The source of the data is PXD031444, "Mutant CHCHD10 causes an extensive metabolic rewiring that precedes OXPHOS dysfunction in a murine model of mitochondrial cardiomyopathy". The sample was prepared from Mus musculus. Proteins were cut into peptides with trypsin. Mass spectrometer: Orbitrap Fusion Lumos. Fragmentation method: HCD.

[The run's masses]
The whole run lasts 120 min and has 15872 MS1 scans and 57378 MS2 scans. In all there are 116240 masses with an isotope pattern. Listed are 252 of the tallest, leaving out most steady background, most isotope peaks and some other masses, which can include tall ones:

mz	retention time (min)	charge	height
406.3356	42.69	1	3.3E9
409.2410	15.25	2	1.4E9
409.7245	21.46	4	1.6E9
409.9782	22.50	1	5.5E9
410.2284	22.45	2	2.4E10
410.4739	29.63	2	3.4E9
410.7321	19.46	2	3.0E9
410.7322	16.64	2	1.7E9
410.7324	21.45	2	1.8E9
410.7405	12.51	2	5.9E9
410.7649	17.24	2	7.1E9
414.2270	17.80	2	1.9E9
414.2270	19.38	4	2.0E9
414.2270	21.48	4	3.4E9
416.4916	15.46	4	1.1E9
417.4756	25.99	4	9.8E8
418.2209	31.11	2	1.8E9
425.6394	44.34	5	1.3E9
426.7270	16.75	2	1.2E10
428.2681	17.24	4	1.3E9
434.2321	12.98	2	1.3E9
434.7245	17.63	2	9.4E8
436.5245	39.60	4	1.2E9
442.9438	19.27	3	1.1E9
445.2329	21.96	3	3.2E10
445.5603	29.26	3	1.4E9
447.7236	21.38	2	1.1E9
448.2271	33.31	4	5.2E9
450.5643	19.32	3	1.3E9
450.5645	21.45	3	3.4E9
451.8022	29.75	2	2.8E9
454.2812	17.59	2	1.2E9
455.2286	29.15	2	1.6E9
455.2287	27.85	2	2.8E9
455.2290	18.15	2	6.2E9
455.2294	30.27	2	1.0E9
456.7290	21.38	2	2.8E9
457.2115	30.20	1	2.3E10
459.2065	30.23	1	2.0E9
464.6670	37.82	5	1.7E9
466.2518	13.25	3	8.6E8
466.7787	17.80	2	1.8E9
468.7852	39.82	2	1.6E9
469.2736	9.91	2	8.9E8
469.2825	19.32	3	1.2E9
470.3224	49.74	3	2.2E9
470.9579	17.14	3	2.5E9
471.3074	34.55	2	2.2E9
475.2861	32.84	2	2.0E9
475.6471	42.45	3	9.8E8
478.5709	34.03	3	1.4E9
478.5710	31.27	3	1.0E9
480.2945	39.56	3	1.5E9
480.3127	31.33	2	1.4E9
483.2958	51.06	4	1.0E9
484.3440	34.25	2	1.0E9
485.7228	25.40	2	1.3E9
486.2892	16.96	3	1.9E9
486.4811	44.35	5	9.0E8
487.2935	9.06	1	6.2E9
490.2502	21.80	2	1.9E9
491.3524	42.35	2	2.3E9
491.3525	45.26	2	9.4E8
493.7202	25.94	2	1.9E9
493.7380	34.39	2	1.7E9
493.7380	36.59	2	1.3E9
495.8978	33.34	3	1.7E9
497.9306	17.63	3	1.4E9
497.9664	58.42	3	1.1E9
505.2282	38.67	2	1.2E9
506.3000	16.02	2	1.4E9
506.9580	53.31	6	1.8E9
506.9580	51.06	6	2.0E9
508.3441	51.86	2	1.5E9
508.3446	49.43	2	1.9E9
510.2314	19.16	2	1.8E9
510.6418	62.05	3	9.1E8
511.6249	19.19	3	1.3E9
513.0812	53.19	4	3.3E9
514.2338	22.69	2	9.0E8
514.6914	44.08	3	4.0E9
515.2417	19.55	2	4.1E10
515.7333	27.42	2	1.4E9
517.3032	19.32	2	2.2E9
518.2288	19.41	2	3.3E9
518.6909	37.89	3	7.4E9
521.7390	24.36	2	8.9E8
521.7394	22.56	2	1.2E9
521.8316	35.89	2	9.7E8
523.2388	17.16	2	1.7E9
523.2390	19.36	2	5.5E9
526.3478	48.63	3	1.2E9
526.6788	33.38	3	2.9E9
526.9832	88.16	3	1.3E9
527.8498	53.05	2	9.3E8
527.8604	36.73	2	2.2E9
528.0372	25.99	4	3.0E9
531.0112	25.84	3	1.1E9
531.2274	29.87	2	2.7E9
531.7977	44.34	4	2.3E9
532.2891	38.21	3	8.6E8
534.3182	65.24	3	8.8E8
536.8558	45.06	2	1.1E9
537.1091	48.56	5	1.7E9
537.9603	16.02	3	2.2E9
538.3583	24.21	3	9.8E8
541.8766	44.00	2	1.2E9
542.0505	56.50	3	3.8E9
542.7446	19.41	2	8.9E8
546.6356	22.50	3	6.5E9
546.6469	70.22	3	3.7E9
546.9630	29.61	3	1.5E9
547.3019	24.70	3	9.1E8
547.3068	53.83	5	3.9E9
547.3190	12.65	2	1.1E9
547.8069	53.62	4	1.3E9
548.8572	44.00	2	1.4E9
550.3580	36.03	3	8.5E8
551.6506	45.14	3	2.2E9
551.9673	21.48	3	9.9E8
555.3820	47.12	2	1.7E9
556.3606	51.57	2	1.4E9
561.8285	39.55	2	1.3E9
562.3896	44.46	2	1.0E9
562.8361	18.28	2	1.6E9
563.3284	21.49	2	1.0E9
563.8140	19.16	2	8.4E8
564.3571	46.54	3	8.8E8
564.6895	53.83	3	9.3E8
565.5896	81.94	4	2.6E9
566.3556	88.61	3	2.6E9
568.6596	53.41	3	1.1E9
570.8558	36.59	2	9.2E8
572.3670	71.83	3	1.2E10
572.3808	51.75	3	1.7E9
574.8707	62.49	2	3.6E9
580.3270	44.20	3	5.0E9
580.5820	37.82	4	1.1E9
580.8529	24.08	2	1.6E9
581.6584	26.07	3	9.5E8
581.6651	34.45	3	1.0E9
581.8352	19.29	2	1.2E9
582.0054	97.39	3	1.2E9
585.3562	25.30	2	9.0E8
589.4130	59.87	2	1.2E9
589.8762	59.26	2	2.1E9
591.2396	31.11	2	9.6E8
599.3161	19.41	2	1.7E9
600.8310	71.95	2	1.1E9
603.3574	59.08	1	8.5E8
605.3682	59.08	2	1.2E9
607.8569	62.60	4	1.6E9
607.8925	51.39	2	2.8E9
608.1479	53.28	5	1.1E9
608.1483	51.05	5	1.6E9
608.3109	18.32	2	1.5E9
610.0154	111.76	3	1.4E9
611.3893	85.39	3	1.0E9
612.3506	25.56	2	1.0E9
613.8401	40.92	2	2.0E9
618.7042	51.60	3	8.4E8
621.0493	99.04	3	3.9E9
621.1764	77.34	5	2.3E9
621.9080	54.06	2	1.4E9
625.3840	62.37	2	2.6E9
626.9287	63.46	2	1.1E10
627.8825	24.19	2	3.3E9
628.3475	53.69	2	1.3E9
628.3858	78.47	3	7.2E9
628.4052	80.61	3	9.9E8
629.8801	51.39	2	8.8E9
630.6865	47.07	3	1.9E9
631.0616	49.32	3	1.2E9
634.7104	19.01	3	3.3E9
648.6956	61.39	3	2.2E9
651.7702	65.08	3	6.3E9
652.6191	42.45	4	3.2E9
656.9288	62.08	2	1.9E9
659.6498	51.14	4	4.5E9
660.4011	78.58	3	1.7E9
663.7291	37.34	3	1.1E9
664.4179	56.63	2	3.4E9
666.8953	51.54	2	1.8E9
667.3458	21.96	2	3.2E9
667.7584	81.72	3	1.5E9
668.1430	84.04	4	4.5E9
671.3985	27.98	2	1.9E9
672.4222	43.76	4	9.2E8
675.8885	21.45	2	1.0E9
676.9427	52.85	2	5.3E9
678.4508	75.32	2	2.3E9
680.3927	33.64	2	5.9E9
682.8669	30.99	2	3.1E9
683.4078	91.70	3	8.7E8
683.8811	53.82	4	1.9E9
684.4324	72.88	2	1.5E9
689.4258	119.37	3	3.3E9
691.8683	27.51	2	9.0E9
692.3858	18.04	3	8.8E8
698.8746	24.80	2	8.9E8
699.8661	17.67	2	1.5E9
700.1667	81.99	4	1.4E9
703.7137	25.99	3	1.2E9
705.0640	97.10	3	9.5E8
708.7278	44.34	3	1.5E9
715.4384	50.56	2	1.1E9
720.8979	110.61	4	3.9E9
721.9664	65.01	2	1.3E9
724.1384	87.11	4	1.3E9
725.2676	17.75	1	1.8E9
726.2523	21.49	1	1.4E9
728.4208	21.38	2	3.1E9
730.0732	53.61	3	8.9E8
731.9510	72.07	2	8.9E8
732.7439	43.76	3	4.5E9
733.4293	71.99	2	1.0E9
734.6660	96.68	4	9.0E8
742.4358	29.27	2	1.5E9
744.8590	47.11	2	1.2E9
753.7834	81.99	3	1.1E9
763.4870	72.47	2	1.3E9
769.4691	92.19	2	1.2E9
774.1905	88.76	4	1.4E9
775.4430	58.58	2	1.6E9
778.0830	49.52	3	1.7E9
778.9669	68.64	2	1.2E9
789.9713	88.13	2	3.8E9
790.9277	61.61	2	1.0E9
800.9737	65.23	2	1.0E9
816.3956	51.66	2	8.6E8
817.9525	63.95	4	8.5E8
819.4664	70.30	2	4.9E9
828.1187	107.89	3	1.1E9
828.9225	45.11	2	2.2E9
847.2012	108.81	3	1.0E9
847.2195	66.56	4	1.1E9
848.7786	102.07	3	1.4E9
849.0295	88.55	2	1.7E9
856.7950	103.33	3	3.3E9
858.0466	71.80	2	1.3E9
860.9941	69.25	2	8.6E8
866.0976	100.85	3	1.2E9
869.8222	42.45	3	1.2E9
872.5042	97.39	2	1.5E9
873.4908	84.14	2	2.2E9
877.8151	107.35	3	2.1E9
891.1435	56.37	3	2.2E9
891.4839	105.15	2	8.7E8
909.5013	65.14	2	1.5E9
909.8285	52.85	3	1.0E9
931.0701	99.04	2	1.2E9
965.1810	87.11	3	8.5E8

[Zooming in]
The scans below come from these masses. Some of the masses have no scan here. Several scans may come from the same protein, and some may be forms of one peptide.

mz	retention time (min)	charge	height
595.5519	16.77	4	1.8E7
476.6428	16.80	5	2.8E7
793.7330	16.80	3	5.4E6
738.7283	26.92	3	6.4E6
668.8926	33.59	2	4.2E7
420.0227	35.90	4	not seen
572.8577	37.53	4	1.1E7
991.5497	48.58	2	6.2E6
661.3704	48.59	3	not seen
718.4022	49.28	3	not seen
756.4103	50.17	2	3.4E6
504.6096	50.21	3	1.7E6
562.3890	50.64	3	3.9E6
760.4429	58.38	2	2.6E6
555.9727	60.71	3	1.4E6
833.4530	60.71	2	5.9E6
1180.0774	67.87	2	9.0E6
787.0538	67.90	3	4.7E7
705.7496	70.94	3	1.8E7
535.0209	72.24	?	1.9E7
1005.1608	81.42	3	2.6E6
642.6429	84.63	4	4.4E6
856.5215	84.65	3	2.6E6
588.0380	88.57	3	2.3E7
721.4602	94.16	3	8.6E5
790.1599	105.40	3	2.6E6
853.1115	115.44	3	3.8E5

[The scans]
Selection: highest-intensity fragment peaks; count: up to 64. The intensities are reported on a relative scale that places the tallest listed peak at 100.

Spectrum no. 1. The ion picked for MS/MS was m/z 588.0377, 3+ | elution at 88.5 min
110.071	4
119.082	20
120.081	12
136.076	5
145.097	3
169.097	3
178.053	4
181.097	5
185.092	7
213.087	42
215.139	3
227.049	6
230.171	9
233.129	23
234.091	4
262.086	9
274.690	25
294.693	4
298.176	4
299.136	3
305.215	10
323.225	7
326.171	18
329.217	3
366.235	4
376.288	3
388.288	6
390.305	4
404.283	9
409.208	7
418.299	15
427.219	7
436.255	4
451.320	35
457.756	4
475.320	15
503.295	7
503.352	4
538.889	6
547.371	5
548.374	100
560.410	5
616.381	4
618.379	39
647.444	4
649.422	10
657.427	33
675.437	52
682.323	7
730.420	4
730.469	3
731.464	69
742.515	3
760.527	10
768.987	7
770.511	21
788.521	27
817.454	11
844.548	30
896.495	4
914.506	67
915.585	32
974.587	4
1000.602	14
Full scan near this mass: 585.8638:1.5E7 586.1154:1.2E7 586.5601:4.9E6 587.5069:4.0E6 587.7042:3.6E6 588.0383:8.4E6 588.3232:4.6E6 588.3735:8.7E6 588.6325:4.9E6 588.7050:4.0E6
Explained peaks:
451.320	y1 +K[TMTpro]
548.374	y2 +P
274.690	y2++
649.422	y3 +T
974.587	y6 +PDL
418.299	b1 +[TMTpro]-L
475.320	b2 +G
675.437	b4 +LS
788.521	b5 +I
1000.602	b7 +PD
657.427	b4-H2O
770.511	b5-H2O
390.305	a1
560.410	a3
647.444	a4
760.527	a5
298.176	int(SIP)
326.171	int(IPD)
427.219	int(PDLT)
305.215	tag ion
Peptide: [TMTpro]-LGLSIPDLTPK[TMTpro]
How sure: high, 99%
Could also be: nothing close

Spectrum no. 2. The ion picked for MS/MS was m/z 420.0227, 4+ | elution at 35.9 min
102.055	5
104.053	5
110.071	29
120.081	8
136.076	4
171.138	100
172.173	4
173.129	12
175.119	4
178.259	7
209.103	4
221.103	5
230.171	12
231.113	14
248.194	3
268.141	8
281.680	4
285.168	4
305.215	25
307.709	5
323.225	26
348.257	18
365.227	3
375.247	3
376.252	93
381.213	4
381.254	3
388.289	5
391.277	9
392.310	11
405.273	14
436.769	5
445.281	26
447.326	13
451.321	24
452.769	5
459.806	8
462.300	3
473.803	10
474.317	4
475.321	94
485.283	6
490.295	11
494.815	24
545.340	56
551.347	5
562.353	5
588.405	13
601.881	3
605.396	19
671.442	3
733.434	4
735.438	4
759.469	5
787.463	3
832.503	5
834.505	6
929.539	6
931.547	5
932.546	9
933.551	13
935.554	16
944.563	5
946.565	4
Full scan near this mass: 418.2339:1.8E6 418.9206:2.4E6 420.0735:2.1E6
Explained peaks:
451.321	y1 +K[TMTpro]
605.396	y3 +PG
381.254	y4++ +R
445.281	y5++ +Q
494.815	y6++ +V
545.340	y7++ +T
601.881	y8++ +I
376.252	b1 +[TMTpro]-A
475.321	b2 +V
588.405	b3 +I
436.769	y5-NH3++
671.442	b4-H2O
348.257	a1
447.326	a2
285.168	int(QR)
485.283	int(TVQR)
305.215	tag ion
Peptide: [TMTpro]-AVITVQRPGK[TMTpro]
How sure: high, 99%
Could also be: nothing close

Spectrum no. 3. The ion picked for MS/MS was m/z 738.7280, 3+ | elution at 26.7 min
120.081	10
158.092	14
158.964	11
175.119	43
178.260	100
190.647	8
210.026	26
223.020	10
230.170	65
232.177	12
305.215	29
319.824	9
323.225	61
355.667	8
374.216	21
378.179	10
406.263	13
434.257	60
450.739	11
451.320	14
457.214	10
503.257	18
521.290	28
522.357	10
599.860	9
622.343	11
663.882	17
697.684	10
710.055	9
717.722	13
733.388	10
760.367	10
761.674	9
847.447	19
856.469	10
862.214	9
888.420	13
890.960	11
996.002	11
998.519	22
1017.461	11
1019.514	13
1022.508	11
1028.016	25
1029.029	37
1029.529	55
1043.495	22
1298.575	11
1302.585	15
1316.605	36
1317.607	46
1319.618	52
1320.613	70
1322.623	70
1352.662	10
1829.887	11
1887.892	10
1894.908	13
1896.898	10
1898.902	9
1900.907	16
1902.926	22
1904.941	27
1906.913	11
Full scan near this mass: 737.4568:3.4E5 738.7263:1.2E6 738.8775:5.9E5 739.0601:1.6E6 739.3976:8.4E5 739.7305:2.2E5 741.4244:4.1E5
Explained peaks:
175.119	y1 +R
374.216	y3 +QA
503.257	y4 +E
888.420	y7 +QQE
1017.461	y8 +E
847.447	y11++ +PFK[TMTpro]
890.960	y12++ +S
434.257	b1 +[TMTpro]-E
521.290	b2 +S
663.882	b6++
856.469	b9++ +QQE
158.092	y1-NH3
406.263	a1
120.081	F immonium
305.215	tag ion
Peptide: [TMTpro]-ESPFK[TMTpro]EQQEEQAR
How sure: high, 99%
Could also be: nothing close

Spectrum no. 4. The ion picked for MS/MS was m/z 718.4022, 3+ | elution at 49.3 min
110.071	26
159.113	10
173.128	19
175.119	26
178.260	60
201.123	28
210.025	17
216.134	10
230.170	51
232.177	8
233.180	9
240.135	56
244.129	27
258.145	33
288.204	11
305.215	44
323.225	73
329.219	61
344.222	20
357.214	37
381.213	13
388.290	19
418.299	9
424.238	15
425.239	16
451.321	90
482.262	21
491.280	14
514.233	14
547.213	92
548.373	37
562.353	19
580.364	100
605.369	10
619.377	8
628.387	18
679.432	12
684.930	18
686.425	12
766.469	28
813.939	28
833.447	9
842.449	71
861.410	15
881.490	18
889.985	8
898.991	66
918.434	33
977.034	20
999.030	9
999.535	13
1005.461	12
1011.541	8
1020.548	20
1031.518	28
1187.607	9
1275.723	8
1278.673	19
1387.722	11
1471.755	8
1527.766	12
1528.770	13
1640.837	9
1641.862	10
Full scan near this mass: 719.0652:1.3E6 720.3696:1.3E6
Explained peaks:
451.321	y1 +K[TMTpro]
580.364	y2 +E
679.432	y3 +V
766.469	y4 +S
881.490	y5 +D
813.939	y11++
842.449	y12++ +G
898.991	y13++ +I
977.034	y15++ +GV
1020.548	y16++ +S
201.123	b2 +IS
258.145	b3 +G
357.214	b4 +V
1387.722	b13
562.353	y2-H2O
833.447	y12-H2O++
889.985	y13-H2O++
1011.541	y16-H2O++
240.135	b3-H2O
173.128	a2
329.219	a4
244.129	int(SGV)
305.215	tag ion
Peptide: ISGVIGPYRETVDSVEK[TMTpro]
How sure: high, 99%
Could also be: nothing close

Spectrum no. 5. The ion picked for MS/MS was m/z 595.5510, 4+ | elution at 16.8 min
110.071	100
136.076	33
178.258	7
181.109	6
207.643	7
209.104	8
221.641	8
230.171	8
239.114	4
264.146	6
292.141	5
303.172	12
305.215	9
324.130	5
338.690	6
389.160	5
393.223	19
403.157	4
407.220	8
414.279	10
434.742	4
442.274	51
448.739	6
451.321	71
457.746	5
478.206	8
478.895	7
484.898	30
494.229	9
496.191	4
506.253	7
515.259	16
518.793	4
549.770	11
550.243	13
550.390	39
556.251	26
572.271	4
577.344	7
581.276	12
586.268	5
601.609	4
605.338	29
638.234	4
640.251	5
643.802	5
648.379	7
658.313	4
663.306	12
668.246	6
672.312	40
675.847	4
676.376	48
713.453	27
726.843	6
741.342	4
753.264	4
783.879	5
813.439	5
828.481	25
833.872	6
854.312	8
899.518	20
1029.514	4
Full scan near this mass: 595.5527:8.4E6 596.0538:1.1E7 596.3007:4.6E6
Explained peaks:
451.321	y1 +K[TMTpro]
550.390	y2 +V
713.453	y3 +Y
828.481	y4 +D
899.518	y5 +A
518.793	y6++ +H
675.847	y9++ +C[Carbamidomethyl]PG
783.879	y11++ +TD
442.274	b1 +[TMTpro]-H
221.641	b1++
605.338	b2 +Y
303.172	b2++
676.376	b3 +A
338.690	b3++
813.439	b4 +H
407.220	b4++
457.746	b5++ +T
1029.514	b6 +D
515.259	b6++
643.802	b8++ +C[Carbamidomethyl]P
672.312	b9++ +G
494.229	b10+++ +H
833.872	b12++ +AD
556.251	b12+++
448.739	b5-H2O++
506.253	b6-H2O++
586.268	b7-H2O++
663.306	b9-H2O++
414.279	a1
577.344	a2
648.379	a3
181.109	int(AH-CO)
209.104	int(AH)
239.114	int(HT)
292.141	int(PGH)
324.130	int(HAD)
478.206	int(PGHAD)
110.071	H immonium
136.076	Y immonium
305.215	tag ion
Peptide: [TMTpro]-HYAHTDC[Carbamidomethyl]PGHADYVK[TMTpro]
How sure: high, 99%
Could also be: nothing close

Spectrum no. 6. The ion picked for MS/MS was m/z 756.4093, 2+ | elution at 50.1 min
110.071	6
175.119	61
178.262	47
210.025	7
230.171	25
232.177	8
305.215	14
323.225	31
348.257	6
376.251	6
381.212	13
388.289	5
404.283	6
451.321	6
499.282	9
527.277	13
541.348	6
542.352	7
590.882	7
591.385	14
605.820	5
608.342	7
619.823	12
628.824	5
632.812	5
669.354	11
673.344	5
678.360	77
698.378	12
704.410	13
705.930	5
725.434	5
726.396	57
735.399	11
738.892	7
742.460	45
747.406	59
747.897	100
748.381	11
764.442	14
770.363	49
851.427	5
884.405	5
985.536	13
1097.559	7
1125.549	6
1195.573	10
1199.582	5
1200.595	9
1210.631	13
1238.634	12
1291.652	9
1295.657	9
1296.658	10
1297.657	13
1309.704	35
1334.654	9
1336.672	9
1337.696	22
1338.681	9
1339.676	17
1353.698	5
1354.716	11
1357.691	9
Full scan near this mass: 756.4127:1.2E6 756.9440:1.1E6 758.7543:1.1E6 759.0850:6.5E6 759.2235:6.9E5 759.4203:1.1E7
Explained peaks:
175.119	y1 +R
742.460	y7
985.536	y10 +AGD
376.251	b1 +[TMTpro]-A
527.277	b2 +E[Cation:Na]
770.363	b5 +AGD
884.405	b6 +N
1125.549	b9 +LGA
1238.634	b10 +L
1337.696	b11 +V
725.434	y7-NH3
348.257	a1
499.282	a2
1097.559	a9
1210.631	a10
1309.704	a11
747.406	prec-H2O++
747.897	prec-NH3++
305.215	tag ion
Peptide: [TMTpro]-AEAGDNLGALVR, carrying a sodium ion in place of a proton (+21.982 Da) at an undetermined site
How sure: fairly high, 90%
Could also be: nothing close

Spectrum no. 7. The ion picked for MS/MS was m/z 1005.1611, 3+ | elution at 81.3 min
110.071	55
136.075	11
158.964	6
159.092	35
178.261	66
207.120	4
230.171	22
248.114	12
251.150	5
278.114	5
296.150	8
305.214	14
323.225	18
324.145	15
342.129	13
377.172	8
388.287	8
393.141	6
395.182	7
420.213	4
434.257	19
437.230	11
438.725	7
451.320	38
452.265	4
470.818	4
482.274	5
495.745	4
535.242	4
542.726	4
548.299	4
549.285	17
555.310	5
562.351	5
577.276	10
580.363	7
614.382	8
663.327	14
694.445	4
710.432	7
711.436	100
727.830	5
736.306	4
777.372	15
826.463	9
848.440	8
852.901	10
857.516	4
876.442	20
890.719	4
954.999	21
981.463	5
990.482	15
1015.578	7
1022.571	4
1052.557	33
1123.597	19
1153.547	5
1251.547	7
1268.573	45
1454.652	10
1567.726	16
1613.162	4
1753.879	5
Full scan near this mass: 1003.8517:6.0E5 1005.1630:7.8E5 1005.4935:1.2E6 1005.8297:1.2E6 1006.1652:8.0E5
Explained peaks:
451.320	y1 +K[TMTpro]
614.382	y2 +Y
711.436	y3 +P
826.463	y4 +D
1052.557	y6 +PE
1123.597	y7 +A
434.257	b1 +[TMTpro]-E
549.285	b2 +N[Deamidated]
663.327	b3 +N
777.372	b4 +N
876.442	b5 +V
990.482	b6 +N
1153.547	b7 +Y
1268.573	b8 +D
1454.652	b9 +W
1567.726	b10 +I
852.901	b11++ +H
981.463	b13++ +WA
1251.547	b8-NH3
848.440	a5
251.150	int(IH)
278.114	int(NY)
296.150	int(HW-CO)
324.145	int(HW)
342.129	int(PED)
393.141	int(NYD)
395.182	int(HWA)
437.230	int(WIH)
110.071	H immonium
136.075	Y immonium
159.092	W immonium
305.214	tag ion
Peptide: [TMTpro]-EN[Deamidated]NNVNYDWIHWAPEDPYK[TMTpro]
How sure: medium, 70%
Could also be: [TMTpro]-ENN[Deamidated]NVNYDWIHWAPEDPYK[TMTpro] (very low, 30%)
Too few site-determining ions to place the modification firmly.

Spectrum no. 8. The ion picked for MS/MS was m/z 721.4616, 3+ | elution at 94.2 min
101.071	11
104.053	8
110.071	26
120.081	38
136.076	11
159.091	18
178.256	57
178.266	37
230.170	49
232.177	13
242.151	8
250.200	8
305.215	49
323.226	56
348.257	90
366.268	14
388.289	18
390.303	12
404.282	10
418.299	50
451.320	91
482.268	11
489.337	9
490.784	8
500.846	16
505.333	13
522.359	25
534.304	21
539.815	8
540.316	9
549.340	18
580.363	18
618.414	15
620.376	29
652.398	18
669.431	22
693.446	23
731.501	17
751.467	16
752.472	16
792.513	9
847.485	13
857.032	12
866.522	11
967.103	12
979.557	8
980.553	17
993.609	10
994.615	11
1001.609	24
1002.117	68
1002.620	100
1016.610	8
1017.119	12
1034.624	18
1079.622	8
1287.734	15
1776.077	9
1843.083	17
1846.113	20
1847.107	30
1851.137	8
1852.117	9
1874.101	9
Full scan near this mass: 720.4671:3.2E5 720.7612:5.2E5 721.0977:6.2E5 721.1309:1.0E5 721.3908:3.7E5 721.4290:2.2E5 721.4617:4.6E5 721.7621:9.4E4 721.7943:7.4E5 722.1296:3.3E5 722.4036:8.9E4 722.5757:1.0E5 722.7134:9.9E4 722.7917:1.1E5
Explained peaks:
451.320	y1 +K[TMTpro]
580.363	y2 +E
693.446	y3 +L
1034.624	y6 +PMI
418.299	b1 +[TMTpro]-L
505.333	b2 +S
618.414	b3 +L
731.501	b4 +I
500.846	b6++ +LR
1016.610	y6-H2O
390.303	a1
101.071	Q immonium
104.053	M immonium
305.215	tag ion
Peptide: [TMTpro]-LSLILRQPMILEK[TMTpro]
How sure: high, 99%
Could also be: nothing close

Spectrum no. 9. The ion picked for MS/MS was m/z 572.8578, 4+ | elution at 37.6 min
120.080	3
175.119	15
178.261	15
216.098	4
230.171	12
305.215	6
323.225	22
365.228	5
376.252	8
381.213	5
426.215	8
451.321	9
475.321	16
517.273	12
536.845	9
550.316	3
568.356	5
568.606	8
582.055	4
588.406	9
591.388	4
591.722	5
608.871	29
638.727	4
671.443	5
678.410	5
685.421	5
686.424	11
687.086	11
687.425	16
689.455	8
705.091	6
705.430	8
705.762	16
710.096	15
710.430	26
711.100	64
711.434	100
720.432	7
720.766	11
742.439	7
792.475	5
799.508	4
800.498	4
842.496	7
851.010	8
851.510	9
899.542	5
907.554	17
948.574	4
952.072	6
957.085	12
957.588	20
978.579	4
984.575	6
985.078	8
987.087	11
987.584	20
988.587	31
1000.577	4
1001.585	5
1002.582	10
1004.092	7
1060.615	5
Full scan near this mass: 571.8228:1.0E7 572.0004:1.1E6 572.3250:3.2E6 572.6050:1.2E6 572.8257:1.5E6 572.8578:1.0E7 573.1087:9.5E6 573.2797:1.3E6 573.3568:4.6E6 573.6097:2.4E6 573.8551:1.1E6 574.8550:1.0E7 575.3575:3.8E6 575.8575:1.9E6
Relative to scan 2, the neutral mass is about 611.34 Da heavier. Recurring here: scan 2's b1, b2 and b3. Shifted by that mass, divided by the ion's charge: scan 2's y7++ to 851.010 (y13++ here), y8++ to 907.554 (y14++ here).
Explained peaks:
175.119	y1 +R
517.273	y5
608.871	y9++
851.010	y13++
907.554	y14++ +I
957.085	y15++ +V
376.252	b1 +[TMTpro]-A
475.321	b2 +V
588.406	b3 +I
689.455	b4 +T
536.845	b7++ +VQR
591.388	b11+++
678.410	y10-NH3++
742.439	y11-NH3++
842.496	y13-NH3++
948.574	y15-NH3++
671.443	b4-H2O
568.356	prec-H2O++++
568.606	prec-NH3++++
305.215	tag ion
591.722	b11+++ isotope
851.510	y13++ isotope
957.588	y15++ isotope
Peptide: [TMTpro]-AVITVQRPGK[TMTpro]IPASSR
How sure: fairly high, 90%
Could also be: nothing close

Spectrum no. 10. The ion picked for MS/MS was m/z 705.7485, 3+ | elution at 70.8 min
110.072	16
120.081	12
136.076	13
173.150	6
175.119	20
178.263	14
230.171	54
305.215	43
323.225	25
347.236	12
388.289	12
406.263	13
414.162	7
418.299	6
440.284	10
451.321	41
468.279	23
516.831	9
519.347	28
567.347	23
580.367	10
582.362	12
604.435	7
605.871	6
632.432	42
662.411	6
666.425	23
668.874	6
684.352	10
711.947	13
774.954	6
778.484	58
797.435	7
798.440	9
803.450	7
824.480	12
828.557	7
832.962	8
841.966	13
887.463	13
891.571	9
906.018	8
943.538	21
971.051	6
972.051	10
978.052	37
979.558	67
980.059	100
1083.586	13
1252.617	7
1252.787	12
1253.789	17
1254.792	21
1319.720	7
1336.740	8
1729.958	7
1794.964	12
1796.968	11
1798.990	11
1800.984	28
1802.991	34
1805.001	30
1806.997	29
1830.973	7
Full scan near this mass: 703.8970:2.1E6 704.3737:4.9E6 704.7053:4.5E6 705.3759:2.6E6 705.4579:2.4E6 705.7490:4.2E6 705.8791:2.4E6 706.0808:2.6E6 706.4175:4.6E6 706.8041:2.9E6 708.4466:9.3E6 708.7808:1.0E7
Explained peaks:
451.321	y1 +K[TMTpro]
580.367	y2 +E
887.463	y4 +C[Carbamidomethyl]F
1083.586	y6 +PV
1336.740	y8 +PR
668.874	y8++
774.954	y10++ +VL
824.480	y11++ +V
468.279	b1 +[TMTpro]-Y
567.347	b2 +V
516.831	b6++
832.962	b11++
1319.720	y8-NH3
440.284	a1
120.081	F immonium
136.076	Y immonium
305.215	tag ion
Peptide: [TMTpro]-YVVLPRPVC[Carbamidomethyl]FEK[TMTpro]
How sure: high, 99%
Could also be: nothing close

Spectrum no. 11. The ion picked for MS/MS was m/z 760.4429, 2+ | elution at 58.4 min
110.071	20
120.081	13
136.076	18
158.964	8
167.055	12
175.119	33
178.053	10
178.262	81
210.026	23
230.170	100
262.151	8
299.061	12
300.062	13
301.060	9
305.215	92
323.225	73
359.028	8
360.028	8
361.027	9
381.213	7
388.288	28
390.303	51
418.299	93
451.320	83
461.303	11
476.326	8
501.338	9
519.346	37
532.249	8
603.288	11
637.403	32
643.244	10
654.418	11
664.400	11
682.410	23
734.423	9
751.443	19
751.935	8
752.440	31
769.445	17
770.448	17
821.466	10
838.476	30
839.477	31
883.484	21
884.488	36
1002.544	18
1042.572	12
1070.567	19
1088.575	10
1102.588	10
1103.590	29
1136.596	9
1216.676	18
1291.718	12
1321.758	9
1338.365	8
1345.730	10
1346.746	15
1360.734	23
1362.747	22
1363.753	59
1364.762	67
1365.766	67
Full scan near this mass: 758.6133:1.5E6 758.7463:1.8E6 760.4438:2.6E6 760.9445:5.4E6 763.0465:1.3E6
Explained peaks:
451.320	y1 +K[TMTpro]
637.403	y2 +W
751.443	y3 +N
838.476	y4 +S
1102.588	y6 +TY
418.299	b1 +[TMTpro]-L
519.346	b2 +T
682.410	b3 +Y
769.445	b4 +S
883.484	b5 +N
734.423	y3-NH3
501.338	b2-H2O
664.400	b3-H2O
390.303	a1
654.418	a3
751.935	prec-NH3++
136.076	Y immonium
305.215	tag ion
839.477	y4 isotope
Peptide: [TMTpro]-LTYSNWK[TMTpro]
How sure: high, 99%
Could also be: nothing close

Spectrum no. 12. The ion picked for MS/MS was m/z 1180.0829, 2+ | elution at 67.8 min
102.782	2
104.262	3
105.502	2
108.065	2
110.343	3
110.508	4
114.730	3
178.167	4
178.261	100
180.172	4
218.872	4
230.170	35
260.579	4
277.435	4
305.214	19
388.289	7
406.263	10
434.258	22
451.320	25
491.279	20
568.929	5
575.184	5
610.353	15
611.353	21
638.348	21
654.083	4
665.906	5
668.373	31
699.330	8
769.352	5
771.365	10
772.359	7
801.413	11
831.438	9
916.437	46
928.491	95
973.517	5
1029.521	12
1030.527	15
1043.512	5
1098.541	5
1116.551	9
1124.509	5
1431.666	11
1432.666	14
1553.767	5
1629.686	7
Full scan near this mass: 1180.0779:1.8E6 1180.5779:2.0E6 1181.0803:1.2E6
Explained peaks:
451.320	y1 +K[TMTpro]
611.353	y2 +C[Carbamidomethyl]
668.373	y3 +G
831.438	y4 +Y
928.491	y5 +P
1043.512	y6 +D
434.258	b1 +[TMTpro]-E
491.279	b2 +G
638.348	b3 +F
801.413	b4 +Y
916.437	b5 +D
1029.521	b6 +L
1116.551	b7 +S
1431.666	b10 +AED
771.365	y11-NH3++
1098.541	b7-H2O
406.263	a1
610.353	a3
305.214	tag ion
1030.527	b6 isotope
1432.666	b10 isotope
Peptide: [TMTpro]-EGFYDLSAEDPYGC[Carbamidomethyl]K[TMTpro]
How sure: fairly high, 90%
Could also be: nothing close

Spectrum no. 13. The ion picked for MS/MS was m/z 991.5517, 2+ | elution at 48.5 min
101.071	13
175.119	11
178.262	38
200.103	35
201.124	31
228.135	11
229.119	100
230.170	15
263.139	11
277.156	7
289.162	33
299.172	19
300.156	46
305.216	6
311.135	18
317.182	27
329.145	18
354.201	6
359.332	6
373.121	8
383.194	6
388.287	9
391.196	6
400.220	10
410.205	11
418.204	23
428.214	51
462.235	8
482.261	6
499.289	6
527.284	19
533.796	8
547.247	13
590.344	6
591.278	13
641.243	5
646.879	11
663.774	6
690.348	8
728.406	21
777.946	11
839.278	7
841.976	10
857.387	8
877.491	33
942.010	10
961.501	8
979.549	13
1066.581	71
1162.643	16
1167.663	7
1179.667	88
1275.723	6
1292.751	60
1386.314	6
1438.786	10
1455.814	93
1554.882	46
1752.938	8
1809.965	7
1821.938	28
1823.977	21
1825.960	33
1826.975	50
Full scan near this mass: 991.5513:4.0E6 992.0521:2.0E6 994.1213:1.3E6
Explained peaks:
175.119	y1 +R
289.162	y3 +GG
418.204	y4 +E
547.247	y5 +E
979.549	y6 +K[TMTpro]
1066.581	y7 +S
533.796	y7++
1179.667	y8 +L
1292.751	y9 +I
646.879	y9++
1455.814	y10 +Y
728.406	y10++
1554.882	y11 +V
777.946	y11++
841.976	y12++ +Q
877.491	y13++ +A
942.010	y14++ +E
229.119	b2 +VE
300.156	b3 +A
428.214	b4 +Q
527.284	b5 +V
690.348	b6 +Y
1162.643	y8-NH3
1275.723	y9-NH3
1438.786	y10-NH3
410.205	b4-H2O
201.124	a2
400.220	a4
499.289	a5
200.103	int(AQ)
228.135	int(QV)
263.139	int(VY)
277.156	int(YI)
299.172	int(AQV)
311.135	int(EAQ-H2O)
329.145	int(EAQ)
391.196	int(QVY)
462.235	int(AQVY)
101.071	Q immonium
305.216	tag ion
Peptide: VEAQVYILSK[TMTpro]EEGGR
How sure: high, 99%
Could also be: nothing close

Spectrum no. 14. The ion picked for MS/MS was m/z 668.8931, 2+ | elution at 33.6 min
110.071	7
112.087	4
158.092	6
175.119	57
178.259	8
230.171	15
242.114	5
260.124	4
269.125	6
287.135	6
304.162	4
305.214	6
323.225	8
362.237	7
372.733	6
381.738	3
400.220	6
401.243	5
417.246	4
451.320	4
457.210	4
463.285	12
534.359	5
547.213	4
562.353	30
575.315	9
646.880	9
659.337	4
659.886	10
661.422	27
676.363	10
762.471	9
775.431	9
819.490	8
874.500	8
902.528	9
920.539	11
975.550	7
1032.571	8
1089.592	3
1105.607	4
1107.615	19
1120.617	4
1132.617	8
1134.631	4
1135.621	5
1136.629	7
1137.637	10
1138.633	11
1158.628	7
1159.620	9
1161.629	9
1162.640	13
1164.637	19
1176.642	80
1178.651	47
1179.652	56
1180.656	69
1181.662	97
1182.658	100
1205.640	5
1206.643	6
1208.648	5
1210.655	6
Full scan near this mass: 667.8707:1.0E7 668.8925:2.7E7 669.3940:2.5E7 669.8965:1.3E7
Explained peaks:
175.119	y1 +R
304.162	y2 +E
417.246	y3 +L
575.315	y5 +GT
676.363	y6 +T
775.431	y7 +V
874.500	y8 +V
975.550	y9 +T
362.237	b1 +[TMTpro]-G
463.285	b2 +T
562.353	b3 +V
661.422	b4 +V
762.471	b5 +T
819.490	b6 +G
920.539	b7 +T
158.092	y1-NH3
287.135	y2-NH3
400.220	y3-NH3
659.337	y6-NH3
902.528	b7-H2O
534.359	a3
659.886	prec-H2O++
242.114	int(TGT-H2O)
260.124	int(TGT)
401.243	int(TVVT)
112.087	R-NH3 immonium
305.214	tag ion
Peptide: [TMTpro]-GTVVTGTLER
How sure: high, 99%
Could also be: nothing close

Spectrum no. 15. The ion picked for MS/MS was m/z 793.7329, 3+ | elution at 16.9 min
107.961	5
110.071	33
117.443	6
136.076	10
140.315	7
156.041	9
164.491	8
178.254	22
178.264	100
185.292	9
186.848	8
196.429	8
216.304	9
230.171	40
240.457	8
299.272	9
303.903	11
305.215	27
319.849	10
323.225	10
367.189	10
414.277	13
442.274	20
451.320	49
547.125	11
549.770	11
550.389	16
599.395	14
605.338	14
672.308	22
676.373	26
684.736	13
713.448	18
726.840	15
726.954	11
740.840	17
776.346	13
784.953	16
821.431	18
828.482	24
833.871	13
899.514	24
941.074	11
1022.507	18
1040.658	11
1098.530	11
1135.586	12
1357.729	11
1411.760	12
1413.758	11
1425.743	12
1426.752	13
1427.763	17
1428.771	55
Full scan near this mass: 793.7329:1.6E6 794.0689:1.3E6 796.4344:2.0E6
The same neutral mass as scan 5, in a different charge state and at about the same time. Shared peaks include that scan's b3, b9++, b12++, y1, y2, y3, y4 and y5.
Explained peaks:
451.320	y1 +K[TMTpro]
550.389	y2 +V
713.448	y3 +Y
828.482	y4 +D
899.514	y5 +A
442.274	b1 +[TMTpro]-H
605.338	b2 +Y
676.373	b3 +A
672.308	b9++
740.840	b10++ +H
833.871	b12++ +AD
414.277	a1
110.071	H immonium
136.076	Y immonium
305.215	tag ion
Peptide: [TMTpro]-HYAHTDC[Carbamidomethyl]PGHADYVK[TMTpro]
How sure: high, 99%
Could also be: nothing close

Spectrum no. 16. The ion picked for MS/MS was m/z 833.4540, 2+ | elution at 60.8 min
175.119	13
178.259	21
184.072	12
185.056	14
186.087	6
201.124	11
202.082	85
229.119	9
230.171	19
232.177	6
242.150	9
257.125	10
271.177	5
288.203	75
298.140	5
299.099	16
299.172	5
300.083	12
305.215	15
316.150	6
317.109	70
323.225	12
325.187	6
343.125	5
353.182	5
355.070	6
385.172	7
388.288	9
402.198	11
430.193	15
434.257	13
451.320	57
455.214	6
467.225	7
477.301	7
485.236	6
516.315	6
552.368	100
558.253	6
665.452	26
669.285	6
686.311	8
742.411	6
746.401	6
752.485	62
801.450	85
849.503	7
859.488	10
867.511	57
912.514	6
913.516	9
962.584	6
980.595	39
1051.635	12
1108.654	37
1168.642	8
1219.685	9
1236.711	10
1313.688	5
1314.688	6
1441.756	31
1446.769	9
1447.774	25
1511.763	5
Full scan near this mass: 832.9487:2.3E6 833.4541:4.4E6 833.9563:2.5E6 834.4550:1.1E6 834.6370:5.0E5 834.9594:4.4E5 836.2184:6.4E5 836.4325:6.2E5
Explained peaks:
451.320	y1 +K[TMTpro]
552.368	y2 +T
665.452	y3 +I
752.485	y4 +S
867.511	y5 +D
980.595	y6 +L
1051.635	y7 +A
1108.654	y8 +G
1236.711	y9 +Q
202.082	b2 +NS
317.109	b3 +D
430.193	b4 +I
558.253	b5 +Q
686.311	b7 +GA
849.503	y5-H2O
962.584	y6-H2O
1219.685	y9-NH3
184.072	b2-H2O
185.056	b2-NH3
299.099	b3-H2O
300.083	b3-NH3
669.285	b7-NH3
402.198	a4
186.087	int(QG)
201.124	int(SI)
229.119	int(DI)
242.150	int(IQ)
257.125	int(QGA)
298.140	int(SDI-H2O)
299.172	int(IQG)
316.150	int(SDI)
305.215	tag ion
Peptide: NSDIQGALDSITK[TMTpro]
How sure: high, 99%
Could also be: nothing close

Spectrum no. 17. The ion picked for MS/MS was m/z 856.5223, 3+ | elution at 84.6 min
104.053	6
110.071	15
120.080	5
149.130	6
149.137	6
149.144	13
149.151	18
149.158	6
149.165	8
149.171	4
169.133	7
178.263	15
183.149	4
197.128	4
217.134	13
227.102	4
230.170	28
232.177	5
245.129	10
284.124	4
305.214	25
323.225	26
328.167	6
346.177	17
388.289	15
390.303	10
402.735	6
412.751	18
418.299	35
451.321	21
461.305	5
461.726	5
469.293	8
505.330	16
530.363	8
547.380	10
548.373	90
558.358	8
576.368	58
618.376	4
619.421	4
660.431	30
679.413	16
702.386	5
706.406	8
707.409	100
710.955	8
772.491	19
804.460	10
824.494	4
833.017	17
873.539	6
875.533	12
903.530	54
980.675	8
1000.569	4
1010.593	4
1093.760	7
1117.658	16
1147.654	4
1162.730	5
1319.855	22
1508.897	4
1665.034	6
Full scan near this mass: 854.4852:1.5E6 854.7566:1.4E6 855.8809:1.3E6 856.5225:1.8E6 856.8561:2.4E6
Explained peaks:
451.321	y1 +K[TMTpro]
548.373	y2 +P
980.675	y3 +K[TMTpro]
1093.760	y4 +L
547.380	y4++
1319.855	y6 +PE
660.431	y6++
710.955	y7++ +T
1665.034	y9 +PF
833.017	y9++
418.299	b1 +[TMTpro]-L
505.330	b2 +S
576.368	b3 +A
707.409	b4 +M
804.460	b5 +P
903.530	b6 +V
1147.654	b8 +PF
1010.593	b13++
530.363	y2-H2O
873.539	y10-H2O++
558.358	b3-H2O
390.303	a1
679.413	a4
875.533	a6
169.133	int(PV-CO)
197.128	int(PV)
217.134	int(PF-CO)
227.102	int(PE)
245.129	int(PF)
328.167	int(MPV)
346.177	int(PFT)
772.491	int(PELK[TMTpro])
104.053	M immonium
120.080	F immonium
305.214	tag ion
Peptide: [TMTpro]-LSAMPVPFTPELK[TMTpro]PK[TMTpro]
How sure: high, 99%
Could also be: nothing close

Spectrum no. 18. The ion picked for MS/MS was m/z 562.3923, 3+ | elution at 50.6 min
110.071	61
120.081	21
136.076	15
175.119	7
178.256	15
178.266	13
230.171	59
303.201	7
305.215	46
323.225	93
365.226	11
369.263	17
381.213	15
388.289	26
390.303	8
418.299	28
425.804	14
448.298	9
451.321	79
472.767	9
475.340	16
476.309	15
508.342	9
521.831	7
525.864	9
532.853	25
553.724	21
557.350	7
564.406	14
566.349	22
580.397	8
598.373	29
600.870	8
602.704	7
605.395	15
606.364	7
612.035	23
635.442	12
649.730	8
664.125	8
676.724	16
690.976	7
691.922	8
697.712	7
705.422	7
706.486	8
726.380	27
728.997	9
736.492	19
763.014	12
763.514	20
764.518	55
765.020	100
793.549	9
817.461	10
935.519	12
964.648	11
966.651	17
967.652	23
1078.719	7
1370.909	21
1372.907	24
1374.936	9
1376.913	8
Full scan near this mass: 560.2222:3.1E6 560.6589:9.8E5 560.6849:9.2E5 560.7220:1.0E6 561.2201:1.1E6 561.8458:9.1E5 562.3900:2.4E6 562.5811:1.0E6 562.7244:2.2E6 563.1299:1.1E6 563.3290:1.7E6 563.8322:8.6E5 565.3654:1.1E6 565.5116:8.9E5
Explained peaks:
451.321	y1 +K[TMTpro]
564.406	y2 +I
635.442	y3 +A
736.492	y4 +T
369.263	b1++ +[TMTpro]-K[TMTpro]
425.804	b2++ +L
475.340	b3++ +V
525.864	b4++ +T
305.215	tag ion
Peptide: [TMTpro]-K[TMTpro]LVTAIK[TMTpro]
How sure: fairly high, 90%
Could also be: nothing close

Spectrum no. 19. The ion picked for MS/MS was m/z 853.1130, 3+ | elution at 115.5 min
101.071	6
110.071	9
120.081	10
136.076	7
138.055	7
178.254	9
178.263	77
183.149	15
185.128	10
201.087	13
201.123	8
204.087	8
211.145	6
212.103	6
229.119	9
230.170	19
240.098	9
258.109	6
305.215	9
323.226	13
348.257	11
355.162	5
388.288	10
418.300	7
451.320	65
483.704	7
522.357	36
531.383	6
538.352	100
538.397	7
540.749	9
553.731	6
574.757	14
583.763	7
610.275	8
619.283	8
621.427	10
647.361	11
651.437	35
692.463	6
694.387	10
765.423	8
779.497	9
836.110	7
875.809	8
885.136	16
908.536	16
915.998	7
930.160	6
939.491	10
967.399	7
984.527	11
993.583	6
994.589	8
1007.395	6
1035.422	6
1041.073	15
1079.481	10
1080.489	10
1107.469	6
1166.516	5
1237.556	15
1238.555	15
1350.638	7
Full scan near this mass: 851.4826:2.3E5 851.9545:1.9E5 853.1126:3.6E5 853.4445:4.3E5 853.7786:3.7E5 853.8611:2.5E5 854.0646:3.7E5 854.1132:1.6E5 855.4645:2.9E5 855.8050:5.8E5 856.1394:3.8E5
Explained peaks:
451.320	y1 +K[TMTpro]
538.352	y2 +S
651.437	y3 +L
779.497	y4 +Q
908.536	y5 +E
483.704	b8++
1079.481	b9 +L
1166.516	b10 +S
583.763	b10++
1237.556	b11 +A
619.283	b11++
1350.638	b12 +L
574.757	b10-H2O++
610.275	b11-H2O++
101.071	Q immonium
120.081	F immonium
305.215	tag ion
1080.489	b9 isotope
1238.555	b11 isotope
Peptide: AM[Oxidation]DFDRDVLSALAEVEQLSK[TMTpro]
How sure: high, 99%
Could also be: nothing close

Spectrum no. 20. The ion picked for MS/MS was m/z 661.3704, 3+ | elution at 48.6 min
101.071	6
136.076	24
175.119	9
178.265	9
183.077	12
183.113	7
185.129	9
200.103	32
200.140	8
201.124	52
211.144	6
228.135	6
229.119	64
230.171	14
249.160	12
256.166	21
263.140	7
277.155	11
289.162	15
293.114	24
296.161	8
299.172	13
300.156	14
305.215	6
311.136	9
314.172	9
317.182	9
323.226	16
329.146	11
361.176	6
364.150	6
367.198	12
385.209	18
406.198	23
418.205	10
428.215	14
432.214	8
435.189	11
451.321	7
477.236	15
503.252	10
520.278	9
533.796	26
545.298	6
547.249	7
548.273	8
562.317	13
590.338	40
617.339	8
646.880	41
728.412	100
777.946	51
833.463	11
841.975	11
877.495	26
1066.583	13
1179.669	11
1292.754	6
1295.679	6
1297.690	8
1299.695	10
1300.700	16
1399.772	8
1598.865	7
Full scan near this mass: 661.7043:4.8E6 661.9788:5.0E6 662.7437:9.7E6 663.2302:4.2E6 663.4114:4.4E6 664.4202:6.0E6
The same neutral mass as scan 13, in a different charge state and at about the same time. Recurring here: that scan's y7++, y8, y9, y9++, y10++, y11++, y12++ and y13++.
Explained peaks:
175.119	y1 +R
289.162	y3 +GG
418.205	y4 +E
547.249	y5 +E
1066.583	y7 +SK[TMTpro]
533.796	y7++
1179.669	y8 +L
590.338	y8++
1292.754	y9 +I
646.880	y9++
728.412	y10++ +Y
777.946	y11++ +V
841.975	y12++ +Q
877.495	y13++ +A
229.119	b2 +VE
300.156	b3 +A
428.215	b4 +Q
833.463	y12-NH3++
201.124	a2
200.103	int(AQ)
200.140	int(QV-CO)
228.135	int(QV)
249.160	int(YI-CO)
263.140	int(VY)
277.155	int(YI)
299.172	int(AQV)
311.136	int(EAQ-H2O)
329.146	int(EAQ)
101.071	Q immonium
136.076	Y immonium
305.215	tag ion
Peptide: VEAQVYILSK[TMTpro]EEGGR
How sure: high, 99%
Could also be: nothing close

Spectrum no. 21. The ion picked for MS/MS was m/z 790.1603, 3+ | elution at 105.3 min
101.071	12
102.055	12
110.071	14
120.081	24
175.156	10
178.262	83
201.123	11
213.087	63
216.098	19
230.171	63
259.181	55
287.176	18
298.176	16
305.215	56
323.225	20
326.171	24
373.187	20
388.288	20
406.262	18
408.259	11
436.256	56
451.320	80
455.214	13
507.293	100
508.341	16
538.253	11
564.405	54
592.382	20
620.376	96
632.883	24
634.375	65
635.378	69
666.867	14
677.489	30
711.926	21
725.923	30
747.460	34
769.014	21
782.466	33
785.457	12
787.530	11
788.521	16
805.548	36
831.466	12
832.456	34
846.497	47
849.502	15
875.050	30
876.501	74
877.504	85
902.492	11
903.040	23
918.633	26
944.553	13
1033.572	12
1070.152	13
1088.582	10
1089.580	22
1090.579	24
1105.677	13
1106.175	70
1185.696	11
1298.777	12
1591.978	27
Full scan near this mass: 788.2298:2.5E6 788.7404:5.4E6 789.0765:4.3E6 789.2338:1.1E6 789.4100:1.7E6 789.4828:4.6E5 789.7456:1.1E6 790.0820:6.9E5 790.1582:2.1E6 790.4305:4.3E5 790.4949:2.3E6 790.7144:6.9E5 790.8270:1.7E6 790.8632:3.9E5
Explained peaks:
451.320	y1 +K[TMTpro]
564.405	y2 +L
677.489	y3 +L
805.548	y4 +Q
918.633	y5 +I
769.014	y7++ +K[TMTpro]W
875.050	y9++ +PD
436.256	b1 +[TMTpro]-M
507.293	b2 +A
620.376	b3 +I
832.456	b5 +PD
632.883	b6++ +K[TMTpro]
725.923	b7++ +W
782.466	b8++ +I
846.497	b9++ +Q
903.040	b10++ +L
788.521	y4-NH3
408.259	a1
592.382	a3
326.171	int(IPD)
831.466	int(PDK[TMTpro]W)
944.553	int(PDK[TMTpro]WI)
101.071	Q immonium
305.215	tag ion
Peptide: [TMTpro]-MAIPDK[TMTpro]WIQLLK[TMTpro]
How sure: high, 99%
Could also be: nothing close

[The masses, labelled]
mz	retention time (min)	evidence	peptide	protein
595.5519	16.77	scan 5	[TMTpro]-HYAHTDC[Carbamidomethyl]PGHADYVK[TMTpro]	Tufm
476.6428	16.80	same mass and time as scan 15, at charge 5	[TMTpro]-HYAHTDC[Carbamidomethyl]PGHADYVK[TMTpro]	Tufm
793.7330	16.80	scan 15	[TMTpro]-HYAHTDC[Carbamidomethyl]PGHADYVK[TMTpro]	Tufm
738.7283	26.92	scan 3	[TMTpro]-ESPFK[TMTpro]EQQEEQAR	Lamb1
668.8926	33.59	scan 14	[TMTpro]-GTVVTGTLER	Tufm
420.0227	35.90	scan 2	[TMTpro]-AVITVQRPGK[TMTpro]	Lamb1
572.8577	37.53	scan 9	[TMTpro]-AVITVQRPGK[TMTpro]IPASSR	Lamb1
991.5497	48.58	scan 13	VEAQVYILSK[TMTpro]EEGGR	Tufm
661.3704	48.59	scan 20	VEAQVYILSK[TMTpro]EEGGR	Tufm
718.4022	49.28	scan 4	ISGVIGPYRETVDSVEK[TMTpro]	Lamb1
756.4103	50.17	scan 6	[TMTpro]-AEAGDNLGALVR and a sodium ion in place of a proton (+21.982 Da), position not fixed by the fragments	Tufm
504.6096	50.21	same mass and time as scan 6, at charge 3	[TMTpro]-AEAGDNLGALVR with a sodium ion in place of a proton (+21.982 Da); the site is not settled	Tufm
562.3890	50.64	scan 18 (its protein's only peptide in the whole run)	[TMTpro]-K[TMTpro]LVTAIK[TMTpro]	Selenow (rests on one peptide)
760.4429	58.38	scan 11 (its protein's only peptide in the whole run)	[TMTpro]-LTYSNWK[TMTpro]	Mbl1 (rests on one peptide)
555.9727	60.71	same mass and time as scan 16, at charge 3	NSDIQGALDSITK[TMTpro]	Lamb1
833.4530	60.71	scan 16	NSDIQGALDSITK[TMTpro]	Lamb1
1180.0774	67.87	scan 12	[TMTpro]-EGFYDLSAEDPYGC[Carbamidomethyl]K[TMTpro]	Lamb1
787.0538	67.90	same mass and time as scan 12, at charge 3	[TMTpro]-EGFYDLSAEDPYGC[Carbamidomethyl]K[TMTpro]	Lamb1
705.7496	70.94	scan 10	[TMTpro]-YVVLPRPVC[Carbamidomethyl]FEK[TMTpro]	Lamb1
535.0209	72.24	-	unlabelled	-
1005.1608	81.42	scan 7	[TMTpro]-EN[Deamidated]NNVNYDWIHWAPEDPYK[TMTpro] (site uncertain)	Gbe1
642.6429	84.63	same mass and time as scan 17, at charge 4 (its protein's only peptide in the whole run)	[TMTpro]-LSAMPVPFTPELK[TMTpro]PK[TMTpro]	Hmgn5 (rests on one peptide)
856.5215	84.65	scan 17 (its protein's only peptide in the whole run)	[TMTpro]-LSAMPVPFTPELK[TMTpro]PK[TMTpro]	Hmgn5 (rests on one peptide)
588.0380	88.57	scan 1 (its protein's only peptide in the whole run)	[TMTpro]-LGLSIPDLTPK[TMTpro]	Tmem65 (rests on one peptide)
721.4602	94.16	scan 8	[TMTpro]-LSLILRQPMILEK[TMTpro]	Tufm
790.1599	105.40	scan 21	[TMTpro]-MAIPDK[TMTpro]WIQLLK[TMTpro]	Gbe1
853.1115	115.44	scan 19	AM[Oxidation]DFDRDVLSALAEVEQLSK[TMTpro]	Lamb1

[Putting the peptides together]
- Scans 2, 3, 4, 9, 10, 12, 16 and 19: 8 peptides of Laminin subunit beta-1 (Lamb1, P02469). These scans cover residues 442-456, 627-642, 663-674, 1209-1225, 1311-1323, 1364-1376 and 1444-1463 of its 1786 residues.
- Scans 5, 6, 8, 13, 14, 15 and 20: 5 peptides of Elongation factor Tu, mitochondrial (Tufm, Q8BFR5). These scans cover residues 121-135, 272-281, 316-327, 352-366 and 406-418 of its 452 residues.
- Scans 7 and 21: 2 peptides of 1,4-alpha-glucan-branching enzyme (Gbe1, Q9D6Y9). These scans cover residues 167-185 and 437-448 of its 702 residues.